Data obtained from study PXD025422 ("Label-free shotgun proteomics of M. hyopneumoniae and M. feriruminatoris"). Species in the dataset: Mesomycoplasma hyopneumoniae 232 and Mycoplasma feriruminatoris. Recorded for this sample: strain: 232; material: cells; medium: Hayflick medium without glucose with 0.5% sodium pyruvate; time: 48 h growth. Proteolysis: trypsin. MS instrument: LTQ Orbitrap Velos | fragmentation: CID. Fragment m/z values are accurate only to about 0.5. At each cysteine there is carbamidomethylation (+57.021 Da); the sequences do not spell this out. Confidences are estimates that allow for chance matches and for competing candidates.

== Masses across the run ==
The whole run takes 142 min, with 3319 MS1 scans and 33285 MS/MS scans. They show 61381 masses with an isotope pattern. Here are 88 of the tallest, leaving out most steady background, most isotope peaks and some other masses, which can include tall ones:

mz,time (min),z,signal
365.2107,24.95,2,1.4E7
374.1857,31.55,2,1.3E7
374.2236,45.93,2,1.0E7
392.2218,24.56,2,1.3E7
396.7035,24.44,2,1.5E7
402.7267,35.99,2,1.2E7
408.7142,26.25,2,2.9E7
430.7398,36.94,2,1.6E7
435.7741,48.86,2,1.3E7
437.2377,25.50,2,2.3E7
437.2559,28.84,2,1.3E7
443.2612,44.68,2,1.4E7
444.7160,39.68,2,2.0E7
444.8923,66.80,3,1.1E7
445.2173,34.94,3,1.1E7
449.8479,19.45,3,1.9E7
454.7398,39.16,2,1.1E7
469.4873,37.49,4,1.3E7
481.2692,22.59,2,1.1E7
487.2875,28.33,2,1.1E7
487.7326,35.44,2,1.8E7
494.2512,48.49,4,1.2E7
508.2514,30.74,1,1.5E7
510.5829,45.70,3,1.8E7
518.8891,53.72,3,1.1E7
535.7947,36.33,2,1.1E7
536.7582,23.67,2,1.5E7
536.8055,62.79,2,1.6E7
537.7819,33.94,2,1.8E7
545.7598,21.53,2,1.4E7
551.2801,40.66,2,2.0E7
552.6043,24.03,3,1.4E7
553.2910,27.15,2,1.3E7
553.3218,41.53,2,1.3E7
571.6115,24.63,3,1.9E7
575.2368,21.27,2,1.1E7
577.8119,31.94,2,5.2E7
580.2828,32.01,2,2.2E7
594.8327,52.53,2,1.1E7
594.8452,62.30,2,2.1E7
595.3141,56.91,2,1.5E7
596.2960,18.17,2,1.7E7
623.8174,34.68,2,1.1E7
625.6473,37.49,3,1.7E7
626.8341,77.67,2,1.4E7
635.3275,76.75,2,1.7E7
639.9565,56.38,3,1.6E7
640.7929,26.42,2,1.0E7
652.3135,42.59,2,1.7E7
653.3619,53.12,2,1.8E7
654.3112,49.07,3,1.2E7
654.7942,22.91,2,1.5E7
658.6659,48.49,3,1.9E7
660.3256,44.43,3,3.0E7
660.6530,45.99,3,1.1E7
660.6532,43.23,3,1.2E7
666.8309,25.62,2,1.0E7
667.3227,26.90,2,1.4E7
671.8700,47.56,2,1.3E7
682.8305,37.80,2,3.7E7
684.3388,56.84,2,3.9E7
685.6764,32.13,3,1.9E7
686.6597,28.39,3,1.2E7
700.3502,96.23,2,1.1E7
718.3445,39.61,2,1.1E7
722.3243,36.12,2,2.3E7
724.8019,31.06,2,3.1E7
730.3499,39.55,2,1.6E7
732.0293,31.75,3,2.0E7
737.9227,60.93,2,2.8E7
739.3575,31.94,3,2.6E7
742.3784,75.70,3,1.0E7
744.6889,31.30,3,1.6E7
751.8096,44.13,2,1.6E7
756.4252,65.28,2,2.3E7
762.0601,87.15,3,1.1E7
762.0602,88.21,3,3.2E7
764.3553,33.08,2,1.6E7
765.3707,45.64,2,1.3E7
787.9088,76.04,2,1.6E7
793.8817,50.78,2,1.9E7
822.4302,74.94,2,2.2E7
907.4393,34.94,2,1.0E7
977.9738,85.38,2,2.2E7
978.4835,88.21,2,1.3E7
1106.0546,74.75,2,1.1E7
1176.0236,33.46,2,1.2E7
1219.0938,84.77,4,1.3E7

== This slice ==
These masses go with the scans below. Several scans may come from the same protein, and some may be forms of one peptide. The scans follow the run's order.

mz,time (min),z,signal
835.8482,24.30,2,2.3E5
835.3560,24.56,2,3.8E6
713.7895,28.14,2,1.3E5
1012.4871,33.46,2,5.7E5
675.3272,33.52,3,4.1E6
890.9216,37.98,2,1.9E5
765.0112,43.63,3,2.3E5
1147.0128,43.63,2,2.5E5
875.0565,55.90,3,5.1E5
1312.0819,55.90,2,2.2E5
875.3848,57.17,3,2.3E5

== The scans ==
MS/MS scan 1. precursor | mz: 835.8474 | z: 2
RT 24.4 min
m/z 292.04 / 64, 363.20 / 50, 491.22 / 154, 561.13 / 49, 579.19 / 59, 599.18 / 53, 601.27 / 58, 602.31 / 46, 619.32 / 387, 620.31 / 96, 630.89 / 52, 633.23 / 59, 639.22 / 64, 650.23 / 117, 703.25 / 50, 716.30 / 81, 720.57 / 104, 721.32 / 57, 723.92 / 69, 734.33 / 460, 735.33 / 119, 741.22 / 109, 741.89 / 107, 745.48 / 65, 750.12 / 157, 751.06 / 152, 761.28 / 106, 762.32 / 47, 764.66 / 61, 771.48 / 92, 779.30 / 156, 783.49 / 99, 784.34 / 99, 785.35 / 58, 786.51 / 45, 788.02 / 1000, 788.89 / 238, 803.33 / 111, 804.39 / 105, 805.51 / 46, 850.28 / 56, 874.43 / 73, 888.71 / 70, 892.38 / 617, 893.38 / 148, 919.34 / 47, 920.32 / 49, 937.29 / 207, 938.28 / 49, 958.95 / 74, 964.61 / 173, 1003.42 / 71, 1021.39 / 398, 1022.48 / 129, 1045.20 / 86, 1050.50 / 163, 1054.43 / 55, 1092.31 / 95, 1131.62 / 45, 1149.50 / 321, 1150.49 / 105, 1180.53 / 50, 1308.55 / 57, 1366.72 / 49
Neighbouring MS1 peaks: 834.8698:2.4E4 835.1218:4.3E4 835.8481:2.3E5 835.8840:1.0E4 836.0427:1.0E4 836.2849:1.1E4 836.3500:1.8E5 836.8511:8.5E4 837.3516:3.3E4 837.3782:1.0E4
Top hit: DDYQGAEASN[Deamidated]QQTSR, probable; else DDYQGAEASNQ[Deamidated]QTSR, outside chance
Positional isomers that this scan does not fully resolve.
Fragment ions, taking the likeliest candidate: 363.20 is y3+; 491.22 is y4+; 561.13 is b5-H2O+; 579.19 is b5+; 601.27 is y5-H2O+; 619.32 is y5+; 620.31 is y5+ M+1; 633.23 is b6-NH3+; 639.22 is y12++; 650.23 is b6+; 716.30 is y6-H2O+; 734.33 is y6+; 735.33 is y6+ M+1; 761.28 is b7-H2O+; 779.30 is b7+; 803.33 is y7-H2O+; 850.28 is b8+; 874.43 is y8-H2O+; 892.38 is y8+; 893.38 is y8+ M+1; 919.34 is b9-H2O+; 920.32 is b9-NH3+; 937.29 is b9+; 938.28 is b9+ M+1; 1003.42 is y9-H2O+; 1021.39 is y9+; 1022.48 is y9+ M+1; 1131.62 is y11-H2O+; 1149.50 is y11+; 1150.49 is y11+ M+1; 1180.53 is b11+; 1308.55 is b12+

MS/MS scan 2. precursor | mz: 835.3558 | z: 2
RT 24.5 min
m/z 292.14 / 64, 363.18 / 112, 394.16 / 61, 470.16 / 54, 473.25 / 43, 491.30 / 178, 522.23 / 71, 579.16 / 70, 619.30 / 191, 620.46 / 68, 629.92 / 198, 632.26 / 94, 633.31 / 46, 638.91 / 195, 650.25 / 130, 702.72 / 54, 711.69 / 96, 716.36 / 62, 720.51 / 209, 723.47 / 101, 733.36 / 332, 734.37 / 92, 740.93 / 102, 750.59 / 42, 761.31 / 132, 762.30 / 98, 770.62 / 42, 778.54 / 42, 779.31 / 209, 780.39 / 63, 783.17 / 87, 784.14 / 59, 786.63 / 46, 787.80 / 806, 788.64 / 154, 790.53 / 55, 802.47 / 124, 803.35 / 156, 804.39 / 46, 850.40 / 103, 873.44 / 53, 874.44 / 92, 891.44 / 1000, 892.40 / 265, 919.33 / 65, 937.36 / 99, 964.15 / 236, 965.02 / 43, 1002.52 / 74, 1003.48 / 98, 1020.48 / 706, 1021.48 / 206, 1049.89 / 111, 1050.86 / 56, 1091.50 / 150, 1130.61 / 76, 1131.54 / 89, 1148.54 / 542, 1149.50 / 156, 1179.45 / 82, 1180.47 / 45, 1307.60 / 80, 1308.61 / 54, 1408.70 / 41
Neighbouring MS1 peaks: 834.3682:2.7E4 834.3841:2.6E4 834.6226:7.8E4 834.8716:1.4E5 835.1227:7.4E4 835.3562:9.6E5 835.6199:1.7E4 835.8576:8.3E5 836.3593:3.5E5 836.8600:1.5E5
Against scan 1, the neutral mass is about 0.98 Da lighter. Shared peaks include that scan's b6+, b7+, b8+, b9+, y3+, y4+, y5+ and y12++.
Top hit: DDYQGAEASNQQTSR, secure
Fragment ions: 363.18 is y3+; 394.16 is b3+; 473.25 is y4-H2O+; 491.30 is y4+; 522.23 is b4+; 579.16 is b5+; 619.30 is y5+; 620.46 is y5+ M+1; 629.92 is y12-H2O++; 632.26 is b6-H2O+; 638.91 is y12++; 650.25 is b6+; 716.36 is y6-NH3+; 720.51 is y13++; 733.36 is y6+; 734.37 is y6+ M+1; 761.31 is b7-H2O+; 779.31 is b7+; 780.39 is b7+ M+1; 802.47 is y7-H2O+; 803.35 is y7-NH3+; 804.39 is y7-NH3+ M+1; 850.40 is b8+; 873.44 is y8-H2O+; 874.44 is y8-NH3+; 891.44 is y8+; 892.40 is y8+ M+1; 919.33 is b9-H2O+; 937.36 is b9+; 1002.52 is y9-H2O+; 1003.48 is y9-NH3+; 1020.48 is y9+; 1021.48 is y9+ M+1; 1091.50 is y10+; 1130.61 is y11-H2O+; 1131.54 is y11-NH3+; 1148.54 is y11+; 1149.50 is y11+ M+1; 1179.45 is b11+; 1180.47 is b11+ M+1; 1307.60 is b12+; 1308.61 is b12+ M+1; 1408.70 is b13+

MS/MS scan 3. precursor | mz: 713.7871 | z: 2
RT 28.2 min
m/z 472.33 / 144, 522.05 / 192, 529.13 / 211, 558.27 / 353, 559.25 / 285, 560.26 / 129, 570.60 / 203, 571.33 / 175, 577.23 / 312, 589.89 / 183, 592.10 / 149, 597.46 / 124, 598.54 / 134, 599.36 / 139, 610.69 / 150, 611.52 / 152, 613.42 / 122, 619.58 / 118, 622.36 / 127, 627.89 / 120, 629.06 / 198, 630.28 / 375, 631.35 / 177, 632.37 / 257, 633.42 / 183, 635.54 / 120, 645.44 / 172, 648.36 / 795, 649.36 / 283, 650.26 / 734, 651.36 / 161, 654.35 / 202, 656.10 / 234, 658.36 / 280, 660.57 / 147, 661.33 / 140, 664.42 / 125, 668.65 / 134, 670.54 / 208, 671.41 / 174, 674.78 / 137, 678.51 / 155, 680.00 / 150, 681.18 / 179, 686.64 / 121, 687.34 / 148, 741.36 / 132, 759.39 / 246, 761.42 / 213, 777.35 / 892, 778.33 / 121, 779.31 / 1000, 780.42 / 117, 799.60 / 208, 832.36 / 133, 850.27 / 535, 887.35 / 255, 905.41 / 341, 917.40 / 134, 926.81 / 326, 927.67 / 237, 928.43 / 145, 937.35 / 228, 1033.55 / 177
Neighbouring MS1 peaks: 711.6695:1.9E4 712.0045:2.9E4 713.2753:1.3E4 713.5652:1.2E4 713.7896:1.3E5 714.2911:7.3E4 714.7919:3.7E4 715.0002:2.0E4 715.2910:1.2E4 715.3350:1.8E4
Compared with scan 2, this peptide measures about 243.14 Da lighter. The peaks in common include that scan's b6+, b7+, b8+ and b9+. Shifted by that mass: scan 2's y8+ to 648.36 (y6+ here), y9+ to 777.35 (y7+ here), y11+ to 905.41 (y9+ here).
Top hit: DDYQGAEASNQQT, secure
Fragment ions: 577.23 is y5+; 648.36 is y6+; 649.36 is y6+ M+1; 650.26 is b6+; 651.36 is b6+ M+1; 777.35 is y7+; 778.33 is y7+ M+1; 779.31 is b7+; 780.42 is b7+ M+1; 832.36 is b8-H2O+; 850.27 is b8+; 887.35 is y9-H2O+; 905.41 is y9+; 937.35 is b9+; 1033.55 is y10+

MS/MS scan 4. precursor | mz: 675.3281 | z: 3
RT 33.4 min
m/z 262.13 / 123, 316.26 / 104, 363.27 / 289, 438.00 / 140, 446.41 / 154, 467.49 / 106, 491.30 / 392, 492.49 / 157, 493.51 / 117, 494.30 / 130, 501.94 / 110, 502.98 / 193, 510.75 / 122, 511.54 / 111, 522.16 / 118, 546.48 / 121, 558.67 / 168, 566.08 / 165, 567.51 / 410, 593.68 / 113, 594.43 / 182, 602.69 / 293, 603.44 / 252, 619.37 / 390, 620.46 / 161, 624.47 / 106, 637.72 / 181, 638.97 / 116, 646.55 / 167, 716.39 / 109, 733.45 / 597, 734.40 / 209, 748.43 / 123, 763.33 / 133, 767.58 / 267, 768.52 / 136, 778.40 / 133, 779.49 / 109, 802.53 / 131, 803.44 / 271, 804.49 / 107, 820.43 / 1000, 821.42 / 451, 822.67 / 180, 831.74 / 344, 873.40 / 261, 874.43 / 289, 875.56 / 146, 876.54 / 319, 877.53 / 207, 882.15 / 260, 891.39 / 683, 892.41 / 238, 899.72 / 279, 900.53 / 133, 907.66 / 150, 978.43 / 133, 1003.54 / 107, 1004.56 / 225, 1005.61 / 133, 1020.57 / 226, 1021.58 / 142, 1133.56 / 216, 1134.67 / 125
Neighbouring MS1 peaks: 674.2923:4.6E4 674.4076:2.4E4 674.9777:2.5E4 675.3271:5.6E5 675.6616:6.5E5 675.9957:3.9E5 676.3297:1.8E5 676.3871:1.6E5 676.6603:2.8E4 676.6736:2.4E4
Compared with scan 2, the neutral mass is about 354.27 Da heavier. Shared peaks include scan 2's y3+, y4+, y5+, y6+, y8+, y9+ and y12++. Moved by the same mass: that scan's b3+ to 748.43 (b6+ here), b4+ to 876.54 (b7+ here), b6+ to 1004.56 (b9+ here), b7+ to 1133.56 (b10+ here).
Top hit: LIKDDYQGAEASNQQTSR, secure
Fragment ions: 262.13 is y2+; 363.27 is y3+; 446.41 is y8++; 467.49 is b8++; 491.30 is y4+; 492.49 is y4+ M+1; 502.98 is b9++; 510.75 is y9++; 546.48 is y10++; 567.51 is b10++; 619.37 is y5+; 620.46 is y5+ M+1; 638.97 is y12++; 646.55 is b12++; 716.39 is y6-NH3+; 733.45 is y6+; 734.40 is y6+ M+1; 748.43 is b6+; 767.58 is b14++; 803.44 is y7-NH3+; 804.49 is y7-NH3+ M+1; 820.43 is y7+; 821.42 is y7+ M+1; 831.74 is b15++; 874.43 is y8-NH3+; 875.56 is y8-NH3+ M+1; 876.54 is b7+; 877.53 is b7+ M+1; 882.15 is b16++; 891.39 is y8+; 892.41 is y8+ M+1; 899.72 is y16++; 1003.54 is y9-NH3+; 1004.56 is b9+; 1005.61 is b9+ M+1; 1020.57 is y9+; 1021.58 is y9+ M+1; 1133.56 is b10+; 1134.67 is b10+ M+1

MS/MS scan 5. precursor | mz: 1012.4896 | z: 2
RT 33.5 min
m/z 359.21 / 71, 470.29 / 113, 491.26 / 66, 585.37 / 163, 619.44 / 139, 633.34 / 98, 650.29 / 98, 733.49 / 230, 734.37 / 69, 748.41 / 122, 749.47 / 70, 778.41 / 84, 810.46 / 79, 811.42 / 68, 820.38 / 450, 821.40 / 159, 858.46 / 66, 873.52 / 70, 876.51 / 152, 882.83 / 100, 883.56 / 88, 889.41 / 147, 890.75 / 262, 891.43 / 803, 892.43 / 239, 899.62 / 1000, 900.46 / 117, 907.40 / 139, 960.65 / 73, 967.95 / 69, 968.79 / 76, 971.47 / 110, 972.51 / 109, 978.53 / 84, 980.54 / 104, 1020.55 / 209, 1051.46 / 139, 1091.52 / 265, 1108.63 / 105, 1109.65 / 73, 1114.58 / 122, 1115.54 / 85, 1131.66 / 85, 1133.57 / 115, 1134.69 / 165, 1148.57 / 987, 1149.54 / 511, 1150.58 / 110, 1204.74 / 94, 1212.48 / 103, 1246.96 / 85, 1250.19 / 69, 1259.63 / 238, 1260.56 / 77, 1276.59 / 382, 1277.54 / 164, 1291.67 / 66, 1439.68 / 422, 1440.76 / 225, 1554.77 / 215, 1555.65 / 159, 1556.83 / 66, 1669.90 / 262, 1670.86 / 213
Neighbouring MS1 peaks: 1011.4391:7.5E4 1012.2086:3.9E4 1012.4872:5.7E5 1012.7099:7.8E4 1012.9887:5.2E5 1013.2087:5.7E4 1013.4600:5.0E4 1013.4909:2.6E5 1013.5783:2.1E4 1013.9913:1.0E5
The same neutral mass as scan 4, in a different charge state and at about the same time. Shared peaks include that scan's b10+, y4+, y5+, y6+, y7+, y8+, y9+ and y16++.
Top hit: LIKDDYQGAEASNQQTSR, secure
Fragment ions: 470.29 is b4+; 491.26 is y4+; 585.37 is b5+; 619.44 is y5+; 733.49 is y6+; 734.37 is y6+ M+1; 748.41 is b6+; 749.47 is b6+ M+1; 820.38 is y7+; 821.40 is y7+ M+1; 858.46 is b7-H2O+; 873.52 is y8-H2O+; 876.51 is b7+; 891.43 is y8+; 892.43 is y8+ M+1; 899.62 is y16++; 1020.55 is y9+; 1091.52 is y10+; 1133.57 is b10+; 1148.57 is y11+; 1149.54 is y11+ M+1; 1204.74 is b11+; 1259.63 is y12-NH3+; 1260.56 is y12-NH3+ M+1; 1276.59 is y12+; 1277.54 is y12+ M+1; 1291.67 is b12+; 1439.68 is y13+; 1440.76 is y13+ M+1; 1554.77 is y14+; 1555.65 is y14+ M+1

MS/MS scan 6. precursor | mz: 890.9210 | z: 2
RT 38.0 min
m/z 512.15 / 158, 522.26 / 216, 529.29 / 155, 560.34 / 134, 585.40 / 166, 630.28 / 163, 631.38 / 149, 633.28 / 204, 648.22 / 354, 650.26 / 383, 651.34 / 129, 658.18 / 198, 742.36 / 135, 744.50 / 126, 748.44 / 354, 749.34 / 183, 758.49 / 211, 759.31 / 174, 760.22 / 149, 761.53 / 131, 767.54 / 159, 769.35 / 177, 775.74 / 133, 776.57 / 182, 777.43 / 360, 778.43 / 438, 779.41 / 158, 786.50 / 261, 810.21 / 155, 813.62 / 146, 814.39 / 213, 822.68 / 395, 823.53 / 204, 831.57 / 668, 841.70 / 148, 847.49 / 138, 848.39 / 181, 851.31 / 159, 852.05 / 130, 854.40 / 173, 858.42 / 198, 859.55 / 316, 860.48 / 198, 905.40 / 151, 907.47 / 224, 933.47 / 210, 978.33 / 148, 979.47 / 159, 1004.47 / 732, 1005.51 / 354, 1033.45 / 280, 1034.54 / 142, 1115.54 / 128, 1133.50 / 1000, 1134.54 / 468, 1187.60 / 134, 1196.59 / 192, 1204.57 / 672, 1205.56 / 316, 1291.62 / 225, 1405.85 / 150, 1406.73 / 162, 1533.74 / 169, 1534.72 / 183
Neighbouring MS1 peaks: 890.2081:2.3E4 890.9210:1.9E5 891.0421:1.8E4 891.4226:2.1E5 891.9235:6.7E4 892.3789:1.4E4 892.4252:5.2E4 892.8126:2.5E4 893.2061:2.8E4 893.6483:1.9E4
Relative to scan 4, the neutral mass is about 243.14 Da lighter. Shared peaks include scan 4's b6+, b9+, b10+, b14++ and b15++. Moved by the same mass: scan 4's y8+ to 648.22 (y6+ here), y9+ to 777.43 (y7+ here).
Top hit: LIKDDYQGAEASNQQT, secure
Fragment ions: 585.40 is b5+; 630.28 is y6-H2O+; 648.22 is y6+; 748.44 is b6+; 749.34 is b6+ M+1; 767.54 is b14++; 777.43 is y7+; 831.57 is b15++; 848.39 is y8+; 858.42 is b7-H2O+; 905.40 is y9+; 933.47 is b8+; 1004.47 is b9+; 1005.51 is b9+ M+1; 1033.45 is y10+; 1034.54 is y10+ M+1; 1115.54 is b10-H2O+; 1133.50 is b10+; 1134.54 is b10+ M+1; 1187.60 is b11-NH3+; 1196.59 is y11+; 1204.57 is b11+; 1205.56 is b11+ M+1; 1291.62 is b12+; 1533.74 is b14+; 1534.72 is b14+ M+1

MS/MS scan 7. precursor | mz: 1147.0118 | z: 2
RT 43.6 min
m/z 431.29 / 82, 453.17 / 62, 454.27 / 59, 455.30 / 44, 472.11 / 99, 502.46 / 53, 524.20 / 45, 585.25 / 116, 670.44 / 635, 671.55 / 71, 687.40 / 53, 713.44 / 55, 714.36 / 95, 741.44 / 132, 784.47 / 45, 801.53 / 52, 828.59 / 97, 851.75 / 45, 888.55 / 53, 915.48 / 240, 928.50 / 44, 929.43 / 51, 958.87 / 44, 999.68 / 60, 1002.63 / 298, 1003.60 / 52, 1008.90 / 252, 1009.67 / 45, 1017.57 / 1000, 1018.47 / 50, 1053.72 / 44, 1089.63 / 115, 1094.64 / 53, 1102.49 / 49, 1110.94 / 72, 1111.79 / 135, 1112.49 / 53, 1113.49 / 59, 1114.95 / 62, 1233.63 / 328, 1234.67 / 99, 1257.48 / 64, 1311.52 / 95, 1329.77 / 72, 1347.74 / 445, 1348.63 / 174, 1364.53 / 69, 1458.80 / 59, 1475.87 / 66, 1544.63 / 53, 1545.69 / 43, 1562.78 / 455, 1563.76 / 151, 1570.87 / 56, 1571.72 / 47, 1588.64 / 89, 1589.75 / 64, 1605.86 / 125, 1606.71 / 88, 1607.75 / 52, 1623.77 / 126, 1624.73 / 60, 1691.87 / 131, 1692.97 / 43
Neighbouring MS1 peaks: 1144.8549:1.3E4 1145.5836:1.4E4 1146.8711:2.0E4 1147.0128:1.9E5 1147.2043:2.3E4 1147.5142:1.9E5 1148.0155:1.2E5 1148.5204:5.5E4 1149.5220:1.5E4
Top hit: QMPNMESQNSGSSSSAPAAAAAAK, secure
Fragment ions: 431.29 is y5+; 453.17 is b4-H2O+; 502.46 is y6+; 585.25 is b5-NH3+; 670.44 is y8+; 671.55 is y8+ M+1; 713.44 is b6-H2O+; 714.36 is b6-NH3+; 741.44 is y9+; 828.59 is y10+; 915.48 is y11+; 928.50 is b8-H2O+; 929.43 is b8-NH3+; 1002.63 is y12+; 1003.60 is y12+ M+1; 1017.57 is y22++; 1089.63 is y13+; 1233.63 is y15+; 1234.67 is y15+ M+1; 1329.77 is y16-H2O+; 1347.74 is y16+; 1348.63 is y16+ M+1; 1458.80 is y17-NH3+; 1475.87 is y17+; 1562.78 is y18+; 1563.76 is y18+ M+1; 1623.77 is b16+; 1624.73 is b16+ M+1; 1691.87 is y19+; 1692.97 is y19+ M+1

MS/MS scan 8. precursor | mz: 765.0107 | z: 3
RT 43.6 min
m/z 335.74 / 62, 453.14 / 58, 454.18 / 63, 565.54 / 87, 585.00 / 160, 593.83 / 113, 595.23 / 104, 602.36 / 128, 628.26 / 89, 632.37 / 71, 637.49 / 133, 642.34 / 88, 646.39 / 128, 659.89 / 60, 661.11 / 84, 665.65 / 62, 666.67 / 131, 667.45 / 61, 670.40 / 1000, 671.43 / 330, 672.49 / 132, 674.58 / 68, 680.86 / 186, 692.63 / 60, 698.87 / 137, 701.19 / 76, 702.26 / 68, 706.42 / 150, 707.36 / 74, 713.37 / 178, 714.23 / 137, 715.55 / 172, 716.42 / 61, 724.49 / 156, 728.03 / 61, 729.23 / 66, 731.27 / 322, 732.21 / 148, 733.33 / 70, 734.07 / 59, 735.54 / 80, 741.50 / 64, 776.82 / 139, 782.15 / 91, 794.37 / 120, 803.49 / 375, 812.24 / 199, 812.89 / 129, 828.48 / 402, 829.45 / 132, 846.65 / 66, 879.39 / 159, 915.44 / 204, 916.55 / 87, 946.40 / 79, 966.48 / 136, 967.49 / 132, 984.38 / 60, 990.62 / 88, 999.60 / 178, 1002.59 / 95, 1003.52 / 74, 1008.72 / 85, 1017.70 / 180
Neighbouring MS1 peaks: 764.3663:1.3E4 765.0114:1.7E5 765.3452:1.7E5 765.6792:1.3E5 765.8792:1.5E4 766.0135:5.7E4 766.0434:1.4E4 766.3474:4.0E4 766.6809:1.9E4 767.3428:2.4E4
The same neutral mass as scan 7, in a different charge state and at about the same time. Recurring here: that scan's y8+, y9+, y10+, y11+, y12+ and y22++.
Top hit: QMPNMESQNSGSSSSAPAAAAAAK, probable
Fragment ions: 335.74 is y8++; 453.14 is b4-H2O+; 454.18 is b4-NH3+; 602.36 is b5+; 637.49 is b12-H2O++; 646.39 is b12++; 670.40 is y8+; 671.43 is y8+ M+1; 674.58 is y16++; 680.86 is b13-H2O++; 713.37 is b6-H2O+; 724.49 is b14-H2O++ or y9-NH3+; 731.27 is b6+; 732.21 is b6+ M+1; 741.50 is y9+; 776.82 is b15++; 782.15 is y18++; 803.49 is b16-H2O++; 812.24 is b16++; 828.48 is y10+; 829.45 is y10+ M+1; 846.65 is y19++; 915.44 is y11+; 916.55 is y11+ M+1; 946.40 is b8+; 1002.59 is y12+; 1003.52 is y12+ M+1; 1017.70 is y22++

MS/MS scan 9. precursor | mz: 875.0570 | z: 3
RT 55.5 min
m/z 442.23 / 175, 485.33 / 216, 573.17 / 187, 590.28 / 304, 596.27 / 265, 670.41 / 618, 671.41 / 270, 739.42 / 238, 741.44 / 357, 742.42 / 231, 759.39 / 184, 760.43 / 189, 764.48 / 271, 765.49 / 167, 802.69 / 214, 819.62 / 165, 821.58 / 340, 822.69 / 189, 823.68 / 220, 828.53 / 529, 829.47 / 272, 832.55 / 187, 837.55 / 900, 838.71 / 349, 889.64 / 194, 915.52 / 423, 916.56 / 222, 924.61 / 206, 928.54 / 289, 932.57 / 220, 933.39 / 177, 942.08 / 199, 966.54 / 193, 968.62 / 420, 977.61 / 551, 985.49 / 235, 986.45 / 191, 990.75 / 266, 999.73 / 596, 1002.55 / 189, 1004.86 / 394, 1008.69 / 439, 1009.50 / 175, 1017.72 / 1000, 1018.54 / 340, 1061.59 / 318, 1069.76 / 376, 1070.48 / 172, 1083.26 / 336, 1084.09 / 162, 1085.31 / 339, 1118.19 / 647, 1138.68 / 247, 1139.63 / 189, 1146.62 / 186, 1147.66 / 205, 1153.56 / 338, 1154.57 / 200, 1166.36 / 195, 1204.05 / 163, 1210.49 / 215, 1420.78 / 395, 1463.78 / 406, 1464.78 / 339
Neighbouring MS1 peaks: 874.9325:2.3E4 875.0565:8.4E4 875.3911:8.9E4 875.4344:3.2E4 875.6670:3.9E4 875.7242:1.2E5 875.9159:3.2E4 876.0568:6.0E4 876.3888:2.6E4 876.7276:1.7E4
Relative to scan 8, the neutral mass is about 330.14 Da heavier. Shared peaks include scan 8's y8+, y9+, y10+, y11+, y12+ and y22++. Shifted by that mass, divided by the ion's charge: that scan's b15++ to 942.08 (b18++ here), b16++ to 977.61 (b19++ here).
Top hit: QAMQMPNMESQNSGSSSSAPAAAAAAK, probable
Fragment ions: 442.23 is b4-NH3+; 485.33 is y6-NH3+; 590.28 is b5+; 670.41 is y8+; 671.41 is y8+ M+1; 739.42 is b13++; 741.44 is y9+; 828.53 is y10+; 829.47 is y10+ M+1; 915.52 is y11+; 916.56 is y11+ M+1; 942.08 is b18++; 977.61 is b19++; 985.49 is y12-NH3+; 1002.55 is y12+; 1017.72 is y22++; 1061.59 is b21++; 1083.26 is y23++; 1146.62 is y14+

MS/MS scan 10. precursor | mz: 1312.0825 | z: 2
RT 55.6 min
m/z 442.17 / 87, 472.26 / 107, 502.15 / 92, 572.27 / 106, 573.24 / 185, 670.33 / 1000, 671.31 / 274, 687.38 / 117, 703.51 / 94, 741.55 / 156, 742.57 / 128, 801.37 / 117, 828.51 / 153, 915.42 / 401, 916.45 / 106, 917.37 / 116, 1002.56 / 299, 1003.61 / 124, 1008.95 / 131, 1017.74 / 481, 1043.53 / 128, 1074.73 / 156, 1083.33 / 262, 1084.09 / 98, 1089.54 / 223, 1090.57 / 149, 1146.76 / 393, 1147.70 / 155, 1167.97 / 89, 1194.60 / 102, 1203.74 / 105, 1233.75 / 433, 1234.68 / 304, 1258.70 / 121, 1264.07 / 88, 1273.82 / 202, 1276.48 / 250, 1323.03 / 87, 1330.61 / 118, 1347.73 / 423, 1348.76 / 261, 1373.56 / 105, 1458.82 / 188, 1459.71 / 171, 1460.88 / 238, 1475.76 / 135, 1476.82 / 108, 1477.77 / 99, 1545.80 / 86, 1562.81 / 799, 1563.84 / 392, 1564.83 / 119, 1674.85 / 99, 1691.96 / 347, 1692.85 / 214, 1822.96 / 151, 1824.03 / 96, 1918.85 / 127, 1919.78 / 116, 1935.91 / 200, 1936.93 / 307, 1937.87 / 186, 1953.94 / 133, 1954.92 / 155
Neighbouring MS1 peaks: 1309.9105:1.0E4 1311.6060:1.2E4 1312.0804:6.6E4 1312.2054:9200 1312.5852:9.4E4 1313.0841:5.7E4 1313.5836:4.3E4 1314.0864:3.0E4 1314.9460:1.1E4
Same neutral mass as scan 9, in a different charge state and at about the same time. Recurring here: scan 9's y8+, y9+, y10+, y11+, y12+, y14+, y22++ and y23++.
Top hit: QAMQMPNMESQNSGSSSSAPAAAAAAK, secure
Fragment ions: 442.17 is b4-NH3+; 502.15 is y6+; 572.27 is b5-H2O+; 573.24 is b5-NH3+ or y7+; 670.33 is y8+; 671.31 is y8+ M+1; 687.38 is b6+; 741.55 is y9+; 801.37 is b7+; 828.51 is y10+; 915.42 is y11+; 916.45 is y11+ M+1; 1002.56 is y12+; 1003.61 is y12+ M+1; 1017.74 is y22++; 1043.53 is b9-H2O+; 1083.33 is y23++; 1089.54 is y13+; 1090.57 is y13+ M+1; 1146.76 is y14+; 1147.70 is y14+ M+1; 1233.75 is y15+; 1234.68 is y15+ M+1; 1258.70 is b11-H2O+; 1276.48 is b11+; 1330.61 is y16-NH3+; 1347.73 is y16+; 1348.76 is y16+ M+1; 1373.56 is b12-NH3+; 1458.82 is y17-NH3+; 1475.76 is y17+; 1476.82 is y17+ M+1; 1545.80 is y18-NH3+; 1562.81 is y18+; 1563.84 is y18+ M+1; 1674.85 is y19-NH3+; 1691.96 is y19+; 1692.85 is y19+ M+1; 1822.96 is y20+; 1824.03 is y20+ M+1; 1918.85 is y21-H2O+; 1919.78 is y21-H2O+ M+1; 1935.91 is b19-H2O+; 1936.93 is y21+; 1937.87 is y21+ M+1; 1953.94 is b19+; 1954.92 is b19+ M+1

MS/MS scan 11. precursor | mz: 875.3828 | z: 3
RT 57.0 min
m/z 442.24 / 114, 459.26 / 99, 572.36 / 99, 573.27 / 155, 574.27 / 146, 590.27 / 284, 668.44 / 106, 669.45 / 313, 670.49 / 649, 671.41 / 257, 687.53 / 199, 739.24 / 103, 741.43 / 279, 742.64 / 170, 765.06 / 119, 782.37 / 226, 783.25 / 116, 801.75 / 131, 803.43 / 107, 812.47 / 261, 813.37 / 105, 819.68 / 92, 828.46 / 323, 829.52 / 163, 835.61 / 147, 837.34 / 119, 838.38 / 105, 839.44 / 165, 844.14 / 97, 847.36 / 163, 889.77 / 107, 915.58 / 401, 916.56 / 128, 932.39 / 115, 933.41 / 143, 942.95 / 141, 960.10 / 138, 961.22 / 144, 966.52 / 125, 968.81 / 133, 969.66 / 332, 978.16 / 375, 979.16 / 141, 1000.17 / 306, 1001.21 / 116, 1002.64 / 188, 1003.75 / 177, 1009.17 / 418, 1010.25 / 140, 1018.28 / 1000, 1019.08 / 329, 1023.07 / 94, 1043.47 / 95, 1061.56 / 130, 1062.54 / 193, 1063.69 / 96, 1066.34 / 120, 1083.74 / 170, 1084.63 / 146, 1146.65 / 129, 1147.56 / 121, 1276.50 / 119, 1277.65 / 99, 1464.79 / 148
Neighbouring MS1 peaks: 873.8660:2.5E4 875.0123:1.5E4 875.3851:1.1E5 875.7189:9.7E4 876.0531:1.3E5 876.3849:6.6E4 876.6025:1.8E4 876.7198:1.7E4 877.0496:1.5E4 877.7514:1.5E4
Against scan 10, this peptide measures about 0.98 Da heavier. The peaks in common include scan 10's b11+, y8+, y9+, y10+, y11+, y12+, y14+ and y23++.
Top hit: QAMQMPNMESQN[Deamidated]SGSSSSAPAAAAAAK, favoured; else QAMQMPNMESQ[Deamidated]NSGSSSSAPAAAAAAK, outside chance
Positional isomers that this scan does not fully resolve.
Fragment ions, taking the likeliest candidate: 442.24 is b4-NH3+; 459.26 is b4+; 572.36 is b5-H2O+; 573.27 is b5-NH3+ or y7+; 590.27 is b5+; 670.49 is y8+; 671.41 is y8+ M+1; 741.43 is y9+; 782.37 is y18++; 828.46 is y10+; 829.52 is y10+ M+1; 915.58 is y11+; 916.56 is y11+ M+1; 932.39 is b8+; 933.41 is b18-H2O++; 969.66 is y21++; 978.16 is b19++; 1002.64 is y12+; 1009.17 is y22-H2O++; 1018.28 is y22++; 1043.47 is b9-H2O+; 1061.56 is b9+; 1083.74 is y23++; 1146.65 is y14+; 1276.50 is b11+; 1277.65 is b11+ M+1

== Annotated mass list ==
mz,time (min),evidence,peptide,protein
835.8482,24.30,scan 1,DDYQGAEASN[Deamidated]QQTSR (site uncertain),p146
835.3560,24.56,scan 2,DDYQGAEASNQQTSR,p146
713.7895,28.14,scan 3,DDYQGAEASNQQT,p146
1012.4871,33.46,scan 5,LIKDDYQGAEASNQQTSR,p146
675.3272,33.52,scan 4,LIKDDYQGAEASNQQTSR,p146
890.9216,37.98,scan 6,LIKDDYQGAEASNQQT,p146
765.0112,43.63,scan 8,QMPNMESQNSGSSSSAPAAAAAAK,p146
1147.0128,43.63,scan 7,QMPNMESQNSGSSSSAPAAAAAAK,p146
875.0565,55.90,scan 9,QAMQMPNMESQNSGSSSSAPAAAAAAK,p146
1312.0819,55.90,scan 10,QAMQMPNMESQNSGSSSSAPAAAAAAK,p146
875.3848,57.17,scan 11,QAMQMPNMESQN[Deamidated]SGSSSSAPAAAAAAK (uncertain),"p146, if the peptide is right"

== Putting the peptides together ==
- Scans 1, 2, 3, 4, 5, 6, 7, 8, 9 and 10: 6 peptides of P146 adhesin like-protein, p97 paralog (p146, Q5ZZM3, Mesomycoplasma hyopneumoniae). These scans cover residues 1270-1314 of its 1317 residues. Scan 11 may belong here too.